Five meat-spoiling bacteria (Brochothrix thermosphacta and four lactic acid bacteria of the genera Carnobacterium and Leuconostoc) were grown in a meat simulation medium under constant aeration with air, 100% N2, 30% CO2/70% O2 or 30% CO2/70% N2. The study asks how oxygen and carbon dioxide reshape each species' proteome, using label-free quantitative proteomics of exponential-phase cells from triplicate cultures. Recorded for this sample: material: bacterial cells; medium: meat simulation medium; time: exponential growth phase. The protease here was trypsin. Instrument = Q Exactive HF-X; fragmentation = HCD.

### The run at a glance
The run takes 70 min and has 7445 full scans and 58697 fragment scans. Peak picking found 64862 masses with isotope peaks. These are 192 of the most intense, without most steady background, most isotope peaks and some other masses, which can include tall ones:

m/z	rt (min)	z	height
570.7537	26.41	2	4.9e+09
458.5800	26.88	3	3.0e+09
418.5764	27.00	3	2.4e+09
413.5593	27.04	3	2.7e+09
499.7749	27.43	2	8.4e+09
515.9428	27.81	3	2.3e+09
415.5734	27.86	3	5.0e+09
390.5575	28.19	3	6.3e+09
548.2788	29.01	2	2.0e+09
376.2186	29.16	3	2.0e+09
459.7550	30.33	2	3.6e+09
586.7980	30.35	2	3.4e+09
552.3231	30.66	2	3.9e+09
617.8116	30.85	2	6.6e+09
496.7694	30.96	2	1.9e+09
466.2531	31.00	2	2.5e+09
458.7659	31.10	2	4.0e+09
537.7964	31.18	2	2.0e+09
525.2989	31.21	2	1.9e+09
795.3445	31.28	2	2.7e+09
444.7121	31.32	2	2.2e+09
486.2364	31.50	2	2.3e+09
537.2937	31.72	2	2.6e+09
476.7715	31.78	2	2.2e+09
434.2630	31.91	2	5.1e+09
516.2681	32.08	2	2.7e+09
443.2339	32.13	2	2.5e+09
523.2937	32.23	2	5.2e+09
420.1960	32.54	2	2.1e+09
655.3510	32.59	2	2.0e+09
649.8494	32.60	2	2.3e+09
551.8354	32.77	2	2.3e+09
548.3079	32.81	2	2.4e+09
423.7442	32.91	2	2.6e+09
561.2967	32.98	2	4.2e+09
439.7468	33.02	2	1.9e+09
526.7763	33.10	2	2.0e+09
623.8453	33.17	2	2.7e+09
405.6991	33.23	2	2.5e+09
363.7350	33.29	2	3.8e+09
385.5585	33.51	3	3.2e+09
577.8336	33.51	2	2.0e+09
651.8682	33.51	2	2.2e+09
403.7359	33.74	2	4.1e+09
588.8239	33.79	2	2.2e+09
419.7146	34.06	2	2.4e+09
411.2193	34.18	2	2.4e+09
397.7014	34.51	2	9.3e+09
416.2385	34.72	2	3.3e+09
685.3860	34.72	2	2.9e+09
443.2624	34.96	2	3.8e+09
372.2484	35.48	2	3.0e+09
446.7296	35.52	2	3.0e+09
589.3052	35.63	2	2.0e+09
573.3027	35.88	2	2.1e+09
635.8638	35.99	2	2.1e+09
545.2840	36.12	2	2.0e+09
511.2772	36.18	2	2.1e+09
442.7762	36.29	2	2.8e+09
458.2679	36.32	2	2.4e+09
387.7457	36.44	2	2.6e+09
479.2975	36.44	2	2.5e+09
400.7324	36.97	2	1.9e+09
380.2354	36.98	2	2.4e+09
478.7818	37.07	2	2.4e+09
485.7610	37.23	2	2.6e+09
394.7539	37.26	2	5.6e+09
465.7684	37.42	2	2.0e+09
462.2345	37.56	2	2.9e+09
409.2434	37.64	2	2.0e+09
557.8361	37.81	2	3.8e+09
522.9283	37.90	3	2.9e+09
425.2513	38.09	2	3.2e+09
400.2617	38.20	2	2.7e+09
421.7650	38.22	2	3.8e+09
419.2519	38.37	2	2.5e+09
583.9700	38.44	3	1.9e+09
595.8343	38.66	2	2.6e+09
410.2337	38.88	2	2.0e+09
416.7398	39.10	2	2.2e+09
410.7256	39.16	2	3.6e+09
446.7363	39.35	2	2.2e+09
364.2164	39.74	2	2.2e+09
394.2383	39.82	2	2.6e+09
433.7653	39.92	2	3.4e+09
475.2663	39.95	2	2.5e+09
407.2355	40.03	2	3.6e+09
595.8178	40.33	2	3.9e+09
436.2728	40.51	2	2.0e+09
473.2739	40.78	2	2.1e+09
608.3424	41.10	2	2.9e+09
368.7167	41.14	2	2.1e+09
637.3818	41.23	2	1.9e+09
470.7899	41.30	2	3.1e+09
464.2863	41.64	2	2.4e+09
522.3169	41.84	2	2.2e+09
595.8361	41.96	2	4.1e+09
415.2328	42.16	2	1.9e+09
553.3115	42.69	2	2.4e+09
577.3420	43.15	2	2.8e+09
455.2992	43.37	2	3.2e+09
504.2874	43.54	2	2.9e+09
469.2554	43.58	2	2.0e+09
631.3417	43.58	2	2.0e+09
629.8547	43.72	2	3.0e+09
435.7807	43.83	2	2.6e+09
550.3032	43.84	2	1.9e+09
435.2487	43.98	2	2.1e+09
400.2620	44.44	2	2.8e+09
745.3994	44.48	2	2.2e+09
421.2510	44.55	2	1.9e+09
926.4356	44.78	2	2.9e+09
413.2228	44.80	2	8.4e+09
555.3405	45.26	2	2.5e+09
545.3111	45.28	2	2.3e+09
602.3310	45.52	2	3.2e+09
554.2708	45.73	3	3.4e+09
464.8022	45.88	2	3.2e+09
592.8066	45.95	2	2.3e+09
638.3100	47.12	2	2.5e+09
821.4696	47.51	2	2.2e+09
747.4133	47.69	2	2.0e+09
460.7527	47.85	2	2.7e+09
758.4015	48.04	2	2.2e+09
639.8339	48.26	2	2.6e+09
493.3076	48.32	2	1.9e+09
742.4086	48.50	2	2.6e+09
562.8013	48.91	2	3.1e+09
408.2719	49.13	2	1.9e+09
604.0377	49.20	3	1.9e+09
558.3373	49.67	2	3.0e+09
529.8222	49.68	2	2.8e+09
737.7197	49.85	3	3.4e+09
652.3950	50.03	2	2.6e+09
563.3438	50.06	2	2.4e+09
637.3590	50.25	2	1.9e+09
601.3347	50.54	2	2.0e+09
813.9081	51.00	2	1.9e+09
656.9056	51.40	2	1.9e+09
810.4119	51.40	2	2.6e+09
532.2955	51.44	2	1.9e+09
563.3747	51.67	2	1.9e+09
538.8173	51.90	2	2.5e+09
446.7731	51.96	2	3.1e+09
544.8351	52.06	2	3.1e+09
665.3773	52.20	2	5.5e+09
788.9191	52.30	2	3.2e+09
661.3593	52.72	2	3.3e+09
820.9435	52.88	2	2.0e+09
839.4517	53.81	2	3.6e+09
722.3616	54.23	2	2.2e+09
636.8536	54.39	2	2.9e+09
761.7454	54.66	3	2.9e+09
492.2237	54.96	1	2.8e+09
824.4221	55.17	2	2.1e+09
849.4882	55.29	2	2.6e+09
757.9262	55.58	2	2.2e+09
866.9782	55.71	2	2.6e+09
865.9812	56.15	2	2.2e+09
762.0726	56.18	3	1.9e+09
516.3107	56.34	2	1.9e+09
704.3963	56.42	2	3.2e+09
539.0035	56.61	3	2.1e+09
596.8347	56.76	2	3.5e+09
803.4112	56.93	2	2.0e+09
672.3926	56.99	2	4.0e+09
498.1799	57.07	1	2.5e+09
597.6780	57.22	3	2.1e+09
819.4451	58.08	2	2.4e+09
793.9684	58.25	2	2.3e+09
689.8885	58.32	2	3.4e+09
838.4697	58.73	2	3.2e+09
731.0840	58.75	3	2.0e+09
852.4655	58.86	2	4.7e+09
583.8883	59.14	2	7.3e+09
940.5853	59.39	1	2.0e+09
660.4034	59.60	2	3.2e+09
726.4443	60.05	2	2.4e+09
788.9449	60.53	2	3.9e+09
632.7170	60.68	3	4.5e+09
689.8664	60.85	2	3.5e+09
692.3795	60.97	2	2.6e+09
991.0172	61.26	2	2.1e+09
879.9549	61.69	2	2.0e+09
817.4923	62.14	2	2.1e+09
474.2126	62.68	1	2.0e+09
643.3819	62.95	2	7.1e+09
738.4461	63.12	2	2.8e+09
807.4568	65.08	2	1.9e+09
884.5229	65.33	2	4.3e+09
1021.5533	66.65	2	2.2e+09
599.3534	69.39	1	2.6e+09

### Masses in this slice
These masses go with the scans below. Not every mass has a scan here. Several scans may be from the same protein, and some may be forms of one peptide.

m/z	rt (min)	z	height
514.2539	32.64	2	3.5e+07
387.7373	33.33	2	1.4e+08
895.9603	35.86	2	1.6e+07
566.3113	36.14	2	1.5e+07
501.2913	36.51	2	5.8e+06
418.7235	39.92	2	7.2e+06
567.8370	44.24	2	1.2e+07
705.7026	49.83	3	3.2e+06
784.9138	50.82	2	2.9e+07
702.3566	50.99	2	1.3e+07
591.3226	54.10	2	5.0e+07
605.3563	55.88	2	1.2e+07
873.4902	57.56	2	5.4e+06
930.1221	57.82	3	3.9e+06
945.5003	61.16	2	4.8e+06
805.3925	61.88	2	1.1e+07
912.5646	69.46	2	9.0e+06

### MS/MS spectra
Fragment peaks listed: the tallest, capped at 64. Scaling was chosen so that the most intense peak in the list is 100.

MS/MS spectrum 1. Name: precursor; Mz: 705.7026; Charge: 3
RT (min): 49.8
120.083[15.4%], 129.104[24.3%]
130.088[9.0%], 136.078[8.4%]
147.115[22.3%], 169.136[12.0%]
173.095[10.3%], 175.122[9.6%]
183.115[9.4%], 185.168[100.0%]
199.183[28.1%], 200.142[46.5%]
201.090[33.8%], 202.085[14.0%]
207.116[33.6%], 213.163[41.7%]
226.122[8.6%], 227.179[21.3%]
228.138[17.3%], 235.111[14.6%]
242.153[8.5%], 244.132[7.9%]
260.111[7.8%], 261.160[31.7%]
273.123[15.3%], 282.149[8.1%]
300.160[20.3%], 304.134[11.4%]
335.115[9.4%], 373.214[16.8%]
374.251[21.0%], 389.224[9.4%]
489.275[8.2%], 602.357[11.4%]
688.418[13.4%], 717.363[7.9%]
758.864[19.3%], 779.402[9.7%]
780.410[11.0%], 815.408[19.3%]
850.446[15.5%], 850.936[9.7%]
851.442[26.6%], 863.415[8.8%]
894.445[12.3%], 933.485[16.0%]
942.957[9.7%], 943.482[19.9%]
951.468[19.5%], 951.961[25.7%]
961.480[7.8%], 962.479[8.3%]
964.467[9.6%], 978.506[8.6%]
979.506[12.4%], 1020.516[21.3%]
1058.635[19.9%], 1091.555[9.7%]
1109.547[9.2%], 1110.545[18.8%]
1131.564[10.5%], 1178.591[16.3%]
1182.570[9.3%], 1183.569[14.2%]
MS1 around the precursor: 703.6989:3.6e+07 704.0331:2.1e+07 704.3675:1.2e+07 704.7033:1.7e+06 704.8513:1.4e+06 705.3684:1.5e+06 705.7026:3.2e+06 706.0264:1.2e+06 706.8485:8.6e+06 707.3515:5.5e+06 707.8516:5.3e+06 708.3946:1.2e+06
Peptide call: no reliable match

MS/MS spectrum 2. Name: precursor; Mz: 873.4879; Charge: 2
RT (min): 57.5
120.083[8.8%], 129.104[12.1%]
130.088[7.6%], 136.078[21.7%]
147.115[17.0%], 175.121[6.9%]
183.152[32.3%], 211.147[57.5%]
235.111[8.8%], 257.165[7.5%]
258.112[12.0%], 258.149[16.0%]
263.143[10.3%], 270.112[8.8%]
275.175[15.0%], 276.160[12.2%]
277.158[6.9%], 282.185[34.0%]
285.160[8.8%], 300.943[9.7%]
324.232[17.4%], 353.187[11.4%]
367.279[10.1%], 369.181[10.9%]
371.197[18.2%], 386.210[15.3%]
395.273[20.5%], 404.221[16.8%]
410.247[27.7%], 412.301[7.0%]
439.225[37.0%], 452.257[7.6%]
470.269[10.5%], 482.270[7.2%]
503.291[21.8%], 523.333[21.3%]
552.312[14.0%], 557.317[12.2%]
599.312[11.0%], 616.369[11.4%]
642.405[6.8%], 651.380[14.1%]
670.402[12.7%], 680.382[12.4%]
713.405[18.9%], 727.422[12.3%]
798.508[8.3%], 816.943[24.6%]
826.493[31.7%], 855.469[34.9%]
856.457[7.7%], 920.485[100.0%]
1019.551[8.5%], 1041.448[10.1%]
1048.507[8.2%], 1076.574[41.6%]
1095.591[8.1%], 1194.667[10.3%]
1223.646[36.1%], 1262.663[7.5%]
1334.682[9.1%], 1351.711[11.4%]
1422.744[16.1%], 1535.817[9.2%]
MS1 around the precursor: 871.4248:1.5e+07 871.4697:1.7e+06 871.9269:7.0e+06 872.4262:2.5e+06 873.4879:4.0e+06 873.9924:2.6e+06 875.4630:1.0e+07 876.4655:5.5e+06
Peptide call: IPLAQFGVPGDVIYEK
Reliability: 99%
Source protein: Glutamate--cysteine ligase (BTBSAS_30059, A0A2X0SA10)
Peak annotations:
147.12 y1
276.16 y2
439.23 y3
552.31 y4
651.38 y5
920.49 y8
1019.55 y9
1076.57 y10
1223.65 y11
1351.71 y12
1422.74 y13
1535.82 y14
816.94 y15(2+)
211.15 b2
324.23 b3
395.27 b4
523.33 b5
670.40 b6
727.42 b7
826.49 b8
1095.59 b11
1194.67 b12
129.10 y1-H2O
130.09 y1-NH3
258.15 y2-H2O
1334.68 y12-NH3
183.15 a2
642.41 a6
270.11 internal-PGD
277.16 internal-IY
282.19 internal-PLA
369.18 internal-VPGD
410.25 internal-PLAQ
482.27 internal-PGDVI
557.32 internal-PLAQF
120.08 imm(F)
136.08 imm(Y)

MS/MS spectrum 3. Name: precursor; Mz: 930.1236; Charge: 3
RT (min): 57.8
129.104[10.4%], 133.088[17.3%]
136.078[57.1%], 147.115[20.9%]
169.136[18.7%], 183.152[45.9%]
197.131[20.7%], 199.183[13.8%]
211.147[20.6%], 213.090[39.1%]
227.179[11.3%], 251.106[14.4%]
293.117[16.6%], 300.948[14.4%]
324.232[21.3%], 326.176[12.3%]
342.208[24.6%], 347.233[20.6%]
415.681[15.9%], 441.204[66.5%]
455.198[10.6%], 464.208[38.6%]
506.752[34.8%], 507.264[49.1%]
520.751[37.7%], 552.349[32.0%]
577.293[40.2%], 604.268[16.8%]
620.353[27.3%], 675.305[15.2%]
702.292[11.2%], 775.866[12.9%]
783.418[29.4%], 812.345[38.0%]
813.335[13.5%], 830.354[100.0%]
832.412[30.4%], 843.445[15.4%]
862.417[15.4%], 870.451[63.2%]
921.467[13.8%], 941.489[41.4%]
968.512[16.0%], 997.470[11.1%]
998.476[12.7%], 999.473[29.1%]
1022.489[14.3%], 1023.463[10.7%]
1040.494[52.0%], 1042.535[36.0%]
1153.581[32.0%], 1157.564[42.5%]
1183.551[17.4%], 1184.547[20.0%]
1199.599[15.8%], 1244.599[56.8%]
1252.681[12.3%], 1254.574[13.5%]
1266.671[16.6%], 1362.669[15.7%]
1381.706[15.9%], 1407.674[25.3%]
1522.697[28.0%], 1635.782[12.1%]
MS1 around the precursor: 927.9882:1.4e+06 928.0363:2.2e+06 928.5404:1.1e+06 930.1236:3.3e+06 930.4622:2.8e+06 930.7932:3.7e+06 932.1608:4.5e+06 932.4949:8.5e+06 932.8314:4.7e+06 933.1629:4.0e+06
Peptide call: EGYHNTQPILLDYSDTASYLC(cam)SLK
Reliability: 99%
Source protein: Glutamate--cysteine ligase (BTBSAS_30059, A0A2X0SA10)
Peak annotations:
147.12 y1
347.23 y3
507.26 y4
620.35 y5
783.42 y6
870.45 y7
941.49 y8
1042.54 y9
1157.56 y10
1244.60 y11
1407.67 y12
1522.70 y13
1635.78 y14
702.29 b6
830.35 b7
415.68 b7(2+)
464.21 b8(2+)
1040.49 b9
520.75 b9(2+)
1153.58 b10
577.29 b10(2+)
1266.67 b11
129.10 y1-H2O
812.35 b7-H2O
455.20 b8-H2O(2+)
1022.49 b9-H2O
1023.46 b9-NH3
183.15 internal-PI-CO
199.18 internal-IL-CO
211.15 internal-PI
227.18 internal-IL
251.11 internal-YS
324.23 internal-PIL
342.21 internal-LLD
552.35 internal-PILLD
136.08 imm(Y)

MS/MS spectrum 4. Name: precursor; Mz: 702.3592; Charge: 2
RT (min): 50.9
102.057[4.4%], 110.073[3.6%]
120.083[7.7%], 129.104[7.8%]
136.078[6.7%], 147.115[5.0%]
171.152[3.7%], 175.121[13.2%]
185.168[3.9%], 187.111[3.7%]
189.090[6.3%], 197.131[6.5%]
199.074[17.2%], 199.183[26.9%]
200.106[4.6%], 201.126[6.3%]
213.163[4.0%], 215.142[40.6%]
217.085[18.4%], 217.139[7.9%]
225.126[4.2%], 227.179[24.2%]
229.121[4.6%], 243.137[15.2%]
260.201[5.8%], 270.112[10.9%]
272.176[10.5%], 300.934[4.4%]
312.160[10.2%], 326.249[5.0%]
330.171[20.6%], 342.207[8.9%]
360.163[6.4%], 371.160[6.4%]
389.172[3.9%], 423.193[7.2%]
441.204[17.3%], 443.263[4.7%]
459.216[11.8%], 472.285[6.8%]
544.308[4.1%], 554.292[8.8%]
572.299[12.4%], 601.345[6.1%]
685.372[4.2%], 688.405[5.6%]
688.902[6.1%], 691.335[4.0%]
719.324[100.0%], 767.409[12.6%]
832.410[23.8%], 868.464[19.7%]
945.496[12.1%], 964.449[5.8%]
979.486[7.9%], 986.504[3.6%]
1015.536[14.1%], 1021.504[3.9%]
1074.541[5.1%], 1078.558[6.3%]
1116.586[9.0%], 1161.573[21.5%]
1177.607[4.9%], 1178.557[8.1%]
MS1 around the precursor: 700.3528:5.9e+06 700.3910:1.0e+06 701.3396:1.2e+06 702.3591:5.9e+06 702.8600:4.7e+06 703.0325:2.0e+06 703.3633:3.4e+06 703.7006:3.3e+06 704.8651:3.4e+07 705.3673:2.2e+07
Peptide call: EISELIPNMSDR
Reliability: 99%
Source protein: Transcriptional regulator (arxR, A0A1D2LTY7)
Peak annotations:
175.12 y1
719.32 y6
360.16 y6(2+)
832.41 y7
945.50 y8
1074.54 y9
1161.57 y10
243.14 b2
330.17 b3
459.22 b4
572.30 b5
225.13 b2-H2O
312.16 b3-H2O
441.20 b4-H2O
554.29 b5-H2O
102.06 a1
215.14 a2
544.31 a5
189.09 internal-SE-CO
199.07 internal-SE-H2O
201.13 internal-IS
217.09 internal-SE
Likely co-fragmented peptide: LLVVTENYPDLK, charge 2, m/z 702.40; its peaks: y1 147.12, b2 227.18, y2 260.20, b3 326.25, y4 472.29, y8 979.49, y9 1078.56

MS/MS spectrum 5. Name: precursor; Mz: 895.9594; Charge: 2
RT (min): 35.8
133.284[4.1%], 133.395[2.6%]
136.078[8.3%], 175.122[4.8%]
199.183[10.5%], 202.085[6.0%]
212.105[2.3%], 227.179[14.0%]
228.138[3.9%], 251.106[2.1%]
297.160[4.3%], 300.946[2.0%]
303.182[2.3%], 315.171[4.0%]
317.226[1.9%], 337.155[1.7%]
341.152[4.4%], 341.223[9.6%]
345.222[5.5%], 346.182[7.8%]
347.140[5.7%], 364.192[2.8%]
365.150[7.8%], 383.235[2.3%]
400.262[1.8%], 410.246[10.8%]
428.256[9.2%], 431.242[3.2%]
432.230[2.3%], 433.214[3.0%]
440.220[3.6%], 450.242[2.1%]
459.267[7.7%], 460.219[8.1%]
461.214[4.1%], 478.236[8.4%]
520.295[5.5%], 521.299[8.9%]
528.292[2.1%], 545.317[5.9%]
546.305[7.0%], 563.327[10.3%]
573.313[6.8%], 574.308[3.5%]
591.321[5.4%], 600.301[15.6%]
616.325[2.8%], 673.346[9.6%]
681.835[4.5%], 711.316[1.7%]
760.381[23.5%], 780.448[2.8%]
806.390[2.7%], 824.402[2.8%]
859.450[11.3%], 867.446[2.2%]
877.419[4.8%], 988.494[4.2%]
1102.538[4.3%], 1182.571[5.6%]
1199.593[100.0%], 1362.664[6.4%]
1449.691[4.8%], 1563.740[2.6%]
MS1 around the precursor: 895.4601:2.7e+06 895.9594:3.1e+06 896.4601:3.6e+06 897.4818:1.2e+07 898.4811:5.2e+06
Peptide call: unknown

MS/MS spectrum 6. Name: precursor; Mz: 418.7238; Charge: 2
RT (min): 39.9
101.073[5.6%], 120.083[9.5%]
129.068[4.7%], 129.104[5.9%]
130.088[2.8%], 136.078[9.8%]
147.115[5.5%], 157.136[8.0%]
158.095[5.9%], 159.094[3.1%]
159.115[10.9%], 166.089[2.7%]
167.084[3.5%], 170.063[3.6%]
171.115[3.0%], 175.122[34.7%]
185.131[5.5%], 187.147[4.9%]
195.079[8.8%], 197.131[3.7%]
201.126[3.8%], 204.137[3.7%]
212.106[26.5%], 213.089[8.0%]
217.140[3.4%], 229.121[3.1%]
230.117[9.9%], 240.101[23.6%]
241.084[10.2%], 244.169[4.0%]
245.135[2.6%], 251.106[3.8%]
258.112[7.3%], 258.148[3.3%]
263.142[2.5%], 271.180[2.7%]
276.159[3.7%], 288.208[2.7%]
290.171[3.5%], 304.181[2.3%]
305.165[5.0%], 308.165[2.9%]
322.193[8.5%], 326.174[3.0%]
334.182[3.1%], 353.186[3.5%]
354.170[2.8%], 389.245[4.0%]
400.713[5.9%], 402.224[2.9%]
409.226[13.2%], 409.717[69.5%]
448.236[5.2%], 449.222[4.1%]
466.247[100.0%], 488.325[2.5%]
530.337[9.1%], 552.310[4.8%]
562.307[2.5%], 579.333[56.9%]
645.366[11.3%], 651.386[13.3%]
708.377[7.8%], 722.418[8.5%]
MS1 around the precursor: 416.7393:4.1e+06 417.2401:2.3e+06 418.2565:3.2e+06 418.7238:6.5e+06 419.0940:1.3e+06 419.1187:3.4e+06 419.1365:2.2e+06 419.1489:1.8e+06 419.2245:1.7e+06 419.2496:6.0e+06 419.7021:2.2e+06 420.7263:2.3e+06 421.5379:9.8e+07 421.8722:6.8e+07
Peptide call: unassigned

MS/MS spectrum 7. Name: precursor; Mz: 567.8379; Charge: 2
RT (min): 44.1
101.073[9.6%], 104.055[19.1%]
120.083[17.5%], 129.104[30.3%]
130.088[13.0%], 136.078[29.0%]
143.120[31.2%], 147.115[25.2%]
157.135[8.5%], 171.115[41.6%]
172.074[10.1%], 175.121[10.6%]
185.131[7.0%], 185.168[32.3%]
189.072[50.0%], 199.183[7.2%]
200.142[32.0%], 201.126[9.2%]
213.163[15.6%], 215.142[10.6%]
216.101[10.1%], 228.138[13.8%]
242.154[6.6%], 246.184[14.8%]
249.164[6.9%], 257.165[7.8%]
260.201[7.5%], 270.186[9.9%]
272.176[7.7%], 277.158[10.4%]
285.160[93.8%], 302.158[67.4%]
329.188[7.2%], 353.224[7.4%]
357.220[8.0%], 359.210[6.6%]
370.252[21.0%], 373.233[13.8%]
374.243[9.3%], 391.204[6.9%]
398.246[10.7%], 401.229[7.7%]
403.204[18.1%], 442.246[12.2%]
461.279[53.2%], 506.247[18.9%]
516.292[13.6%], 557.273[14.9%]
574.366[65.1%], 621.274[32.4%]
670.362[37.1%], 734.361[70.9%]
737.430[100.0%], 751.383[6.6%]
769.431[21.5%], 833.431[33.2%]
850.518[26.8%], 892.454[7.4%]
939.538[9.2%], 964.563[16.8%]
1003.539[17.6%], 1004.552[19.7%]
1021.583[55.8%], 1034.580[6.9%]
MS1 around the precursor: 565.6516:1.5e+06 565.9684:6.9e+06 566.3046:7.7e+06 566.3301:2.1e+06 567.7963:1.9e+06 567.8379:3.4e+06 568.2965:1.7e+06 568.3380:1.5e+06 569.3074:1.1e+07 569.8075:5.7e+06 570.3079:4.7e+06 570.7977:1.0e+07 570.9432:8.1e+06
Peptide call: IGNLYLSQVK
Reliability: 99%
Source protein: LysR family transcriptional regulator (gltC, A0A1D2KXY6)
Peak annotations:
147.12 y1
246.18 y2
374.24 y3
461.28 y4
574.37 y5
737.43 y6
850.52 y7
964.56 y8
1021.58 y9
171.12 b2
285.16 b3
398.25 b4
129.10 y1-H2O
130.09 y1-NH3
357.22 y3-NH3
1004.55 y9-NH3
143.12 a2
257.17 a3
370.25 a4
172.07 internal-GN
200.14 internal-NL-CO
201.13 internal-LS
216.10 internal-SQ
228.14 internal-NL
249.16 internal-LY-CO
277.16 internal-LY
329.19 internal-LSQ
391.20 internal-NLY
101.07 imm(Q)
136.08 imm(Y)
Likely co-fragmented peptide: MGLVLDM(ox)SPR, charge 2, m/z 567.79; its peaks: y1 175.12, b2 189.07, y2 272.18, b3 302.16, y3 359.21, b4 401.23, y4 506.25, y5 621.27, y6 734.36, y7 833.43, y9 1003.54

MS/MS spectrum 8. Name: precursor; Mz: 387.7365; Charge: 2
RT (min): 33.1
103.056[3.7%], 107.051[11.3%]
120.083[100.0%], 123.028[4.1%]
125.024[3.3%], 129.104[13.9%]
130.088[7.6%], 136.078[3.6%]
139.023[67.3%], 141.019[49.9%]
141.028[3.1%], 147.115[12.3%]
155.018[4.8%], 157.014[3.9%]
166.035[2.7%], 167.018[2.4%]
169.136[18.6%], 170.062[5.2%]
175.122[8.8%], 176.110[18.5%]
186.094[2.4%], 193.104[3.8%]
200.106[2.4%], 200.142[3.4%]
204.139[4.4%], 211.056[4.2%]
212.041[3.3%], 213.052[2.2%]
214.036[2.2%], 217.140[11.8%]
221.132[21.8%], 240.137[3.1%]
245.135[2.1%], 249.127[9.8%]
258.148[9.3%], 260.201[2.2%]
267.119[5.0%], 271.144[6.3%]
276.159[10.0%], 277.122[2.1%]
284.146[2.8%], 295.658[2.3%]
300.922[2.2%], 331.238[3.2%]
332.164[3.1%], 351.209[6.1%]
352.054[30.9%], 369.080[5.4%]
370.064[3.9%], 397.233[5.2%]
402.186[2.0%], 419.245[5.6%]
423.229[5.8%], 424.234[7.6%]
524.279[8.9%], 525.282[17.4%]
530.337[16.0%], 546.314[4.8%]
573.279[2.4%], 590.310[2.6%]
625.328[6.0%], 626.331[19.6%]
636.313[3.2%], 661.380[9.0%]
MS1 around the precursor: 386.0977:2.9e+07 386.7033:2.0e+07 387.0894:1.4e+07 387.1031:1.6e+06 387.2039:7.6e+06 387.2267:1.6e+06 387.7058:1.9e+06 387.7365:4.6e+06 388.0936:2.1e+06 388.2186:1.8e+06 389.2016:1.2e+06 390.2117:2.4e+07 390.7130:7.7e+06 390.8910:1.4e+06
Peptide call: LMAQALK
Reliability: 90%
Source protein: Glutamate--cysteine ligase (BTBSAS_30059, A0A2X0SA10)
Peak annotations:
147.12 y1
260.20 y2
331.24 y3
530.34 y5
661.38 y6
245.14 b2
129.10 y1-H2O
130.09 y1-NH3
217.14 a2

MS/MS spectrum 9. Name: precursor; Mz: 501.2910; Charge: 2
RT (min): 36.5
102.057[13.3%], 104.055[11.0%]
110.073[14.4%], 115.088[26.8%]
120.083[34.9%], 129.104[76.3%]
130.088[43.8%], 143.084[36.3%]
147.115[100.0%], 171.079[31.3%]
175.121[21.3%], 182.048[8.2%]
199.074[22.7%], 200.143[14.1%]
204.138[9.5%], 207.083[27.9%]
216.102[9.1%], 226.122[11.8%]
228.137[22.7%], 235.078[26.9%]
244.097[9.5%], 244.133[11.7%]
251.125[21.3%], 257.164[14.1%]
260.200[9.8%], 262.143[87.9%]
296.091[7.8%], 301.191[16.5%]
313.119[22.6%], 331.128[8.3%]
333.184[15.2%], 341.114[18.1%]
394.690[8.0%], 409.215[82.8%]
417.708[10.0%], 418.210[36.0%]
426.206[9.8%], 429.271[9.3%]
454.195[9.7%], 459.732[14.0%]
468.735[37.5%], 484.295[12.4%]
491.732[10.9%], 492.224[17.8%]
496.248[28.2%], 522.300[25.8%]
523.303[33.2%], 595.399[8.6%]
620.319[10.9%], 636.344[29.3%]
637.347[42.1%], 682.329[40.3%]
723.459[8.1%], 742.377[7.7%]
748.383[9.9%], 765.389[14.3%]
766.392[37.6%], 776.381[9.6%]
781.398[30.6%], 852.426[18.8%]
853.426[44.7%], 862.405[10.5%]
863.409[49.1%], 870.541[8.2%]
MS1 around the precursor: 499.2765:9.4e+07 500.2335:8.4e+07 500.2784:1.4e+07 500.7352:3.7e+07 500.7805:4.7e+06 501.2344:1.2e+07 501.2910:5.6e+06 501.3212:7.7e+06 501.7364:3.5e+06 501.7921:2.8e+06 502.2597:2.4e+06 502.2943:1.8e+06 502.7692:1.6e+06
Peptide call: MFQHVVLK
Reliability: 95%
Source protein: Glutamate--cysteine ligase (BTBSAS_30059, A0A2X0SA10)
Peak annotations:
147.12 y1
260.20 y2
595.40 y5
723.46 y6
870.54 y7
742.38 b6
129.10 y1-H2O
130.09 y1-NH3
251.13 a2
104.06 imm(M)
110.07 imm(H)
120.08 imm(F)
Likely co-fragmented peptide: M(ox)SENIFDK, charge 2, m/z 500.23; its peaks: b2 235.08, y2 262.14, y3 409.22, y4 522.30, y5 636.34, y6 765.39

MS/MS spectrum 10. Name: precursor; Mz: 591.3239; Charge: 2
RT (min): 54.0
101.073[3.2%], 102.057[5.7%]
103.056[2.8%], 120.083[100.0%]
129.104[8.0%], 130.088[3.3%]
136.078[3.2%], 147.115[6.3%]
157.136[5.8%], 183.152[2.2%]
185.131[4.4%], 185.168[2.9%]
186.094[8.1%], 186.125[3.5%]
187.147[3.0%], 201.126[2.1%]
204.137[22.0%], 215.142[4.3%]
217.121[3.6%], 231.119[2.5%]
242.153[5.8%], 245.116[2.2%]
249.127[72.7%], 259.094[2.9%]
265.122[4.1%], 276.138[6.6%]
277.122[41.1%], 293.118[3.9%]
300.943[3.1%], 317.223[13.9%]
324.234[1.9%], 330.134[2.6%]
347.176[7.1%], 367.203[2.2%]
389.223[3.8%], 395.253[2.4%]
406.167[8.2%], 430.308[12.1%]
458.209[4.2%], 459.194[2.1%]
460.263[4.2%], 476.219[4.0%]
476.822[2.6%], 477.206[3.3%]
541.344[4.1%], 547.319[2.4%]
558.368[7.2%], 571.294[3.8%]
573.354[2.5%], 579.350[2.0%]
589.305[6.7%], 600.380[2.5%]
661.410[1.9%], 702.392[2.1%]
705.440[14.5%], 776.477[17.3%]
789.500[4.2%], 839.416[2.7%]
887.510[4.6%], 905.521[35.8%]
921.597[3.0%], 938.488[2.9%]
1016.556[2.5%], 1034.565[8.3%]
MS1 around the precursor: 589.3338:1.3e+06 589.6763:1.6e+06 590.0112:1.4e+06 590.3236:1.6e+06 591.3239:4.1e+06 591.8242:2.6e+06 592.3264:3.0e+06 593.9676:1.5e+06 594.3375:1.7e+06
Peptide call: FEEAFQLLGK
Reliability: 99%
Source protein: Transcriptional regulator (arxR, A0A1D2LTY7)
Peak annotations:
147.12 y1
204.14 y2
317.22 y3
430.31 y4
558.37 y5
705.44 y6
776.48 y7
905.52 y8
1034.57 y9
277.12 b2
406.17 b3
477.21 b4
129.10 y1-H2O
130.09 y1-NH3
186.13 y2-H2O
541.34 y5-NH3
887.51 y8-H2O
1016.56 y9-H2O
459.19 b4-H2O
249.13 a2
242.15 internal-QL
259.09 internal-EE
276.14 internal-FQ
330.13 internal-EEA
347.18 internal-AFQ
389.22 internal-FQL
460.26 internal-AFQL
476.22 internal-EAFQ
101.07 imm(Q)
102.06 imm(E)
120.08 imm(F)

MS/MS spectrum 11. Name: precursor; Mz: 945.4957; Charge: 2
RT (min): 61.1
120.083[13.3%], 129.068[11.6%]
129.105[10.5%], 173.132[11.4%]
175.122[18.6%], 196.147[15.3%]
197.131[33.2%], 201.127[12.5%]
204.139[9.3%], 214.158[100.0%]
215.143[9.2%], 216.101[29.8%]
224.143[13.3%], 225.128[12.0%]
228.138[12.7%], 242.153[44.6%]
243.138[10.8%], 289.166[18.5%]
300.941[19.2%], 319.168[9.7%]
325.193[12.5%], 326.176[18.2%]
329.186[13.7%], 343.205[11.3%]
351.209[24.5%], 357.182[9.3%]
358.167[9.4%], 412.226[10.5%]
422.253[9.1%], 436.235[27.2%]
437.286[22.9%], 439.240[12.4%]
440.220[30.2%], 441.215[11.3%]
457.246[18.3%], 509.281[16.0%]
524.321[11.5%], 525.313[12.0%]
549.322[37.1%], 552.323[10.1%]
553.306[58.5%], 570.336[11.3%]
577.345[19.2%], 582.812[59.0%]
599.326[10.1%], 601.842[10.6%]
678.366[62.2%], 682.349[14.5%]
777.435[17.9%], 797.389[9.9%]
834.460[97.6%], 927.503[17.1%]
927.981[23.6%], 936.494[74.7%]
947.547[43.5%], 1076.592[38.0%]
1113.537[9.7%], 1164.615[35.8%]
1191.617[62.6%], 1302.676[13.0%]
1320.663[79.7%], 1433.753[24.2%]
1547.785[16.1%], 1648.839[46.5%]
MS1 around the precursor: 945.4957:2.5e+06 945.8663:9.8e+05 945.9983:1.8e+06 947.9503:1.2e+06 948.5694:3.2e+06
Peptide call: QITNLEDELGVELFNR
Reliability: 99%
Source protein: LysR family transcriptional regulator (gltC, A0A1D2KXY6)
Peak annotations:
175.12 y1
289.17 y2
436.24 y3
549.32 y4
678.37 y5
777.44 y6
834.46 y7
947.55 y8
1076.59 y9
1191.62 y10
1320.66 y11
1433.75 y12
1547.79 y13
1648.84 y14
242.15 b2
343.21 b3
457.25 b4
570.34 b5
224.14 b2-H2O
225.13 b2-NH3
325.19 b3-H2O
326.18 b3-NH3
439.24 b4-H2O
440.22 b4-NH3
552.32 b5-H2O
553.31 b5-NH3
682.35 b6-NH3
797.39 b7-NH3
214.16 a2
936.49 precursor-H2O(2+)
197.13 internal-IT-H2O
215.14 internal-IT
216.10 internal-TN
228.14 internal-NL
243.14 internal-LE
329.19 internal-ITN
357.18 internal-NLE
358.17 internal-LED
120.08 imm(F)

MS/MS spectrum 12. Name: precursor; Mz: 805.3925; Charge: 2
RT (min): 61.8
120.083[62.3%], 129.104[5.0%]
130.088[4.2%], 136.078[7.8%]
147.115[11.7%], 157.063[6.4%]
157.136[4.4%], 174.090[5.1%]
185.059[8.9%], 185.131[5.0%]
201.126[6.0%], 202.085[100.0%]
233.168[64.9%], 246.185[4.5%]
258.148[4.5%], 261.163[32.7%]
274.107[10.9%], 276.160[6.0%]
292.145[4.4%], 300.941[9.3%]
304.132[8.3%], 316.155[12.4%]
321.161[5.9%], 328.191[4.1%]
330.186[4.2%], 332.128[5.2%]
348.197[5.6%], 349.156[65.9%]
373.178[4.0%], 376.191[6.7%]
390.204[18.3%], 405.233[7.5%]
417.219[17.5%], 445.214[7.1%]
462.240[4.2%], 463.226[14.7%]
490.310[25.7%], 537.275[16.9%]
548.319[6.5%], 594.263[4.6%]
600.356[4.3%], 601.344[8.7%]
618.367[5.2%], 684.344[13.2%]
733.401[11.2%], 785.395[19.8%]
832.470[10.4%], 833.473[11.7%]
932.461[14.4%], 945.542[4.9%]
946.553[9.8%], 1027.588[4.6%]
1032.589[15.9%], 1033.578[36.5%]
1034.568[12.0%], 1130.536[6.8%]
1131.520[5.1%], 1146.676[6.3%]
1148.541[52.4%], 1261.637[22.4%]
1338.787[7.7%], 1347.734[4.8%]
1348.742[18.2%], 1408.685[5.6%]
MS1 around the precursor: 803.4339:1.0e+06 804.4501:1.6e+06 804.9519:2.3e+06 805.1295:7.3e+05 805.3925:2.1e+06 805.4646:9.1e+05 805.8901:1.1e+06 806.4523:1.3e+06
Peptide call: SNFIDTFTFFNEK
Reliability: 99%
Source protein: LysR family transcriptional regulator (gltC, A0A1D2KXY6)
Peak annotations:
147.12 y1
276.16 y2
390.20 y3
537.28 y4
684.34 y5
785.40 y6
932.46 y7
1148.54 y9
1261.64 y10
202.09 b2
349.16 b3
462.24 b4
129.10 y1-H2O
130.09 y1-NH3
258.15 y2-H2O
373.18 y3-NH3
1130.54 y9-H2O
1131.52 y9-NH3
185.06 b2-NH3
332.13 b3-NH3
445.21 b4-NH3
174.09 a2
321.16 a3
376.19 internal-FID
120.08 imm(F)
Likely co-fragmented peptide: FLSDISLVDQPFVK, charge 2, m/z 804.45; its peaks: y2 246.19, b2 261.16, b3 348.20, b4 463.23, y4 490.31, y5 618.37, y6 733.40, y7 832.47, y9 1032.59, y12 1347.73

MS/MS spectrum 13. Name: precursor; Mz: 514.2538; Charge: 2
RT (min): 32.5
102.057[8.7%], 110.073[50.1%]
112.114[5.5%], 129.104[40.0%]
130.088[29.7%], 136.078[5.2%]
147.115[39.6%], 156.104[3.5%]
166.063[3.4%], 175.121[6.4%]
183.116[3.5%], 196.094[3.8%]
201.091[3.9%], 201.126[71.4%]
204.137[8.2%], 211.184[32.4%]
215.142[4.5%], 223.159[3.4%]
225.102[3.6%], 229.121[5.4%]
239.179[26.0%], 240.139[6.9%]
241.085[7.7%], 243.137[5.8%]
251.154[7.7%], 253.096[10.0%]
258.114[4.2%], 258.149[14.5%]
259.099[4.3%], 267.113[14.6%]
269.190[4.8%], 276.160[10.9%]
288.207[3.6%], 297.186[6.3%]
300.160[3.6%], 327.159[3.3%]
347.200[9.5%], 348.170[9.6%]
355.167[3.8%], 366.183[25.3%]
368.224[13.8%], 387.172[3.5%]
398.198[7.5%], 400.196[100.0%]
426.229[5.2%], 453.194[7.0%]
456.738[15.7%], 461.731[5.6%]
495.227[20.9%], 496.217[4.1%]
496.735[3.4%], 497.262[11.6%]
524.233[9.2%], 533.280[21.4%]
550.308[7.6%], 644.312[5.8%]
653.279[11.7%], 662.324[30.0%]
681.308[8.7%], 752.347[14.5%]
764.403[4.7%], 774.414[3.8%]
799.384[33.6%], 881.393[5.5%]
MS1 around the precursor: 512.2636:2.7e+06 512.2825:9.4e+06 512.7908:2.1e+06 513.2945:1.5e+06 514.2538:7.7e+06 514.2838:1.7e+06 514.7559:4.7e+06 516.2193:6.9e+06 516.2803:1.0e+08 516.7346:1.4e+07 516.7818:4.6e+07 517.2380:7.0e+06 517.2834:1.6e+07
Peptide call: DIHEWAEK
Reliability: 99%
Source protein: Transcriptional regulator (arxR, A0A1D2LTY7)
Peak annotations:
147.12 y1
276.16 y2
347.20 y3
533.28 y4
662.32 y5
799.38 y6
400.20 y6(2+)
456.74 y7(2+)
229.12 b2
366.18 b3
495.23 b4
681.31 b5
752.35 b6
881.39 b7
129.10 y1-H2O
130.09 y1-NH3
258.15 y2-H2O
644.31 y5-H2O
348.17 b3-H2O
201.13 a2
201.09 internal-AE
223.16 internal-IH-CO
251.15 internal-IH
267.11 internal-HE
387.17 internal-EWA
453.19 internal-HEW
524.23 internal-HEWA
102.06 imm(E)
110.07 imm(H)

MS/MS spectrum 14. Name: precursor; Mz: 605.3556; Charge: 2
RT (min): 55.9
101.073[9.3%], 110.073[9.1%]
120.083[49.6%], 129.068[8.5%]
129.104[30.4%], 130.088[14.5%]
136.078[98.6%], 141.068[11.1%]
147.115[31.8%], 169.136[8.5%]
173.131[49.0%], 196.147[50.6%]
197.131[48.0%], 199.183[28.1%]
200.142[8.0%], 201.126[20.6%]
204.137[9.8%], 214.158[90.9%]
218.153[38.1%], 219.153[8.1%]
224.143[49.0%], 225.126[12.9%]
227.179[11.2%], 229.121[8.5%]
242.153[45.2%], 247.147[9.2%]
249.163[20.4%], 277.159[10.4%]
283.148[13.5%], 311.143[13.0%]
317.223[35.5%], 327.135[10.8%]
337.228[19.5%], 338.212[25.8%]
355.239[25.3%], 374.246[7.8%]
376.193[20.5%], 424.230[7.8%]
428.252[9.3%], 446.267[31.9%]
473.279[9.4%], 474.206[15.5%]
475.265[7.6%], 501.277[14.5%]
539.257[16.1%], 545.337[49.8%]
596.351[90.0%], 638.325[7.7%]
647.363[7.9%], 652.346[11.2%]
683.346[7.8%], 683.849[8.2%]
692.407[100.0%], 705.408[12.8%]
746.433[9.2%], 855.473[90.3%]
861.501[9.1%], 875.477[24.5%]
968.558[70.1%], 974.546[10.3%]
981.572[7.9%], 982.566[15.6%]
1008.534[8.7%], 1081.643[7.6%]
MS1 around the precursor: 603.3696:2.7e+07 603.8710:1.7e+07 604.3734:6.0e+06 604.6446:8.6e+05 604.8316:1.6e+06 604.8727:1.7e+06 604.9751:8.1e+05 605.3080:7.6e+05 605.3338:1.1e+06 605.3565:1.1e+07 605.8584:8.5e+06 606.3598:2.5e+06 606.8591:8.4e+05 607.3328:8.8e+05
Peptide call: QLLYFVEVAK
Reliability: 99%
Source protein: LysR family transcriptional regulator (gltC, A0A1D2KXY6)
Peak annotations:
147.12 y1
218.15 y2
317.22 y3
446.27 y4
545.34 y5
692.41 y6
855.47 y7
968.56 y8
1081.64 y9
242.15 b2
355.24 b3
129.10 y1-H2O
130.09 y1-NH3
200.14 y2-H2O
201.13 y2-NH3
428.25 y4-H2O
224.14 b2-H2O
225.13 b2-NH3
337.23 b3-H2O
338.21 b3-NH3
501.28 b4-NH3
647.36 b5-H2O
746.43 b6-H2O
875.48 b7-H2O
974.55 b8-H2O
101.07 a1
214.16 a2
596.35 precursor-H2O(2+)
199.18 internal-LL-CO
219.15 internal-FV-CO
227.18 internal-LL
229.12 internal-VE
247.15 internal-FV
249.16 internal-LY-CO
277.16 internal-LY
283.15 internal-YF-CO
311.14 internal-YF
376.19 internal-FVE
424.23 internal-LYF
475.27 internal-FVEV
539.26 internal-YFVE
120.08 imm(F)
136.08 imm(Y)
Likely co-fragmented peptide: SIM(ox)GVMSLGIGK, charge 2, m/z 604.83; its peaks: y2 204.14, y4 374.25, y7 705.41, y9 861.50, y10 1008.53

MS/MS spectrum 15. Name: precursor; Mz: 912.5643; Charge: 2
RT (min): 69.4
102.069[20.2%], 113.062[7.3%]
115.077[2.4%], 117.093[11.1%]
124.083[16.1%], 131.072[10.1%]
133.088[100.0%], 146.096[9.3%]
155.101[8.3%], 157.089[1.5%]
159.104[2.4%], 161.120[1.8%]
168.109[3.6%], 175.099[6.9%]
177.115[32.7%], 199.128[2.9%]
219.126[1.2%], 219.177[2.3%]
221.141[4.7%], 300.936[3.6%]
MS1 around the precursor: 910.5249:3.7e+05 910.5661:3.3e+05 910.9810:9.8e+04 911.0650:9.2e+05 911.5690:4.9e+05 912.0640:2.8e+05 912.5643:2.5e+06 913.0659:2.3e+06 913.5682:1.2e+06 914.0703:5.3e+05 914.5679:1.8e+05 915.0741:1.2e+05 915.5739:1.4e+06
Peptide call: no confident match

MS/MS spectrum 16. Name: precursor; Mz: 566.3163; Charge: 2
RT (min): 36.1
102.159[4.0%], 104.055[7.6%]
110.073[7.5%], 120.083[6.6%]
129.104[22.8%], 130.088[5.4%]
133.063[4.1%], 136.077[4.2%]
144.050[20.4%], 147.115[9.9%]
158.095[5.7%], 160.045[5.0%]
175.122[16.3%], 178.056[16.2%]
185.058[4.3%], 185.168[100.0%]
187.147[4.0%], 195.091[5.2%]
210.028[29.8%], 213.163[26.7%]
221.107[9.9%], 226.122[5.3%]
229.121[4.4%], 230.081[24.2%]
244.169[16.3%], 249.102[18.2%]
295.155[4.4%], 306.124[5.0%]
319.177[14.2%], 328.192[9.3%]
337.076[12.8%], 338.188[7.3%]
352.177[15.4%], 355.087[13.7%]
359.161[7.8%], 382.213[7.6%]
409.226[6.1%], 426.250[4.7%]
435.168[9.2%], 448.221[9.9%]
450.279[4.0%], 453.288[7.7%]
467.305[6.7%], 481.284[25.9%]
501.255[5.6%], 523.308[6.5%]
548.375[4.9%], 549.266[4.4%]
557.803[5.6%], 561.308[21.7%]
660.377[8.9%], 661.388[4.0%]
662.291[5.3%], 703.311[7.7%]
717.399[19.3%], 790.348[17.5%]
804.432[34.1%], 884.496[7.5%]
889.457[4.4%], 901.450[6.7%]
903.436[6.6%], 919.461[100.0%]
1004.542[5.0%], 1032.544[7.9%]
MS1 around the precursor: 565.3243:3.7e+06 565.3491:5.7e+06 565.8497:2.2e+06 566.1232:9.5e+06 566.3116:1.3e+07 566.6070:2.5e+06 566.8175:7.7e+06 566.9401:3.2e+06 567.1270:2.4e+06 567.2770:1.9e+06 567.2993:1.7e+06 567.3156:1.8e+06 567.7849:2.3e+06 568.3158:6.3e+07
Peptide call: VIDSGVIEGSR
Reliability: 90%
Source protein: Glutamate--cysteine ligase (BTBSAS_30059, A0A2X0SA10)
Peak annotations:
175.12 y1
319.18 y3
448.22 y4
561.31 y5
660.38 y6
717.40 y7
804.43 y8
919.46 y9
1032.54 y10
213.16 b2
328.19 b3
158.10 y1-NH3
901.45 y9-H2O
185.17 a2
557.80 precursor-NH3(2+)
229.12 internal-ID
359.16 internal-DSGV

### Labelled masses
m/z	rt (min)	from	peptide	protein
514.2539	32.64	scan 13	DIHEWAEK	arxR
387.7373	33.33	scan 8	LMAQALK	Glutamate--cysteine ligase (A0A2X0SA10)
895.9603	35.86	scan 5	unknown	-
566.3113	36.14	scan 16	VIDSGVIEGSR	Glutamate--cysteine ligase (A0A2X0SA10)
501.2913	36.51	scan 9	MFQHVVLK	Glutamate--cysteine ligase (A0A2X0SA10)
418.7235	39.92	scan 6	unknown	-
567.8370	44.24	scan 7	IGNLYLSQVK	gltC
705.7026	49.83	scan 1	unknown	-
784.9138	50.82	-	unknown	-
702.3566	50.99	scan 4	EISELIPNMSDR	arxR
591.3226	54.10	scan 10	FEEAFQLLGK	arxR
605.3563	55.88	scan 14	QLLYFVEVAK	gltC
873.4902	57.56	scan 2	IPLAQFGVPGDVIYEK	Glutamate--cysteine ligase (A0A2X0SA10)
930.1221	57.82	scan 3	EGYHNTQPILLDYSDTASYLC(cam)SLK	Glutamate--cysteine ligase (A0A2X0SA10)
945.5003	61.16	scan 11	QITNLEDELGVELFNR	gltC
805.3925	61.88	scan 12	SNFIDTFTFFNEK	gltC
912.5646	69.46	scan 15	unknown	-

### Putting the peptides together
- Scans 2, 3, 8, 9 and 16: 5 peptides of Glutamate--cysteine ligase (BTBSAS_30059, A0A2X0SA10). These scans cover residues 1-8, 109-124, 172-178, 207-230 and 232-242 of its 395 residues.
- Scans 4, 10 and 13: 3 peptides of Transcriptional regulator (arxR, A0A1D2LTY7). These scans cover residues 11-20, 40-51 and 95-102 of its 113 residues.
- Scans 7, 11, 12 and 14: 4 peptides of LysR family transcriptional regulator (gltC, A0A1D2KXY6). These scans cover residues 5-14, 35-50, 60-69 and 153-165 of its 301 residues.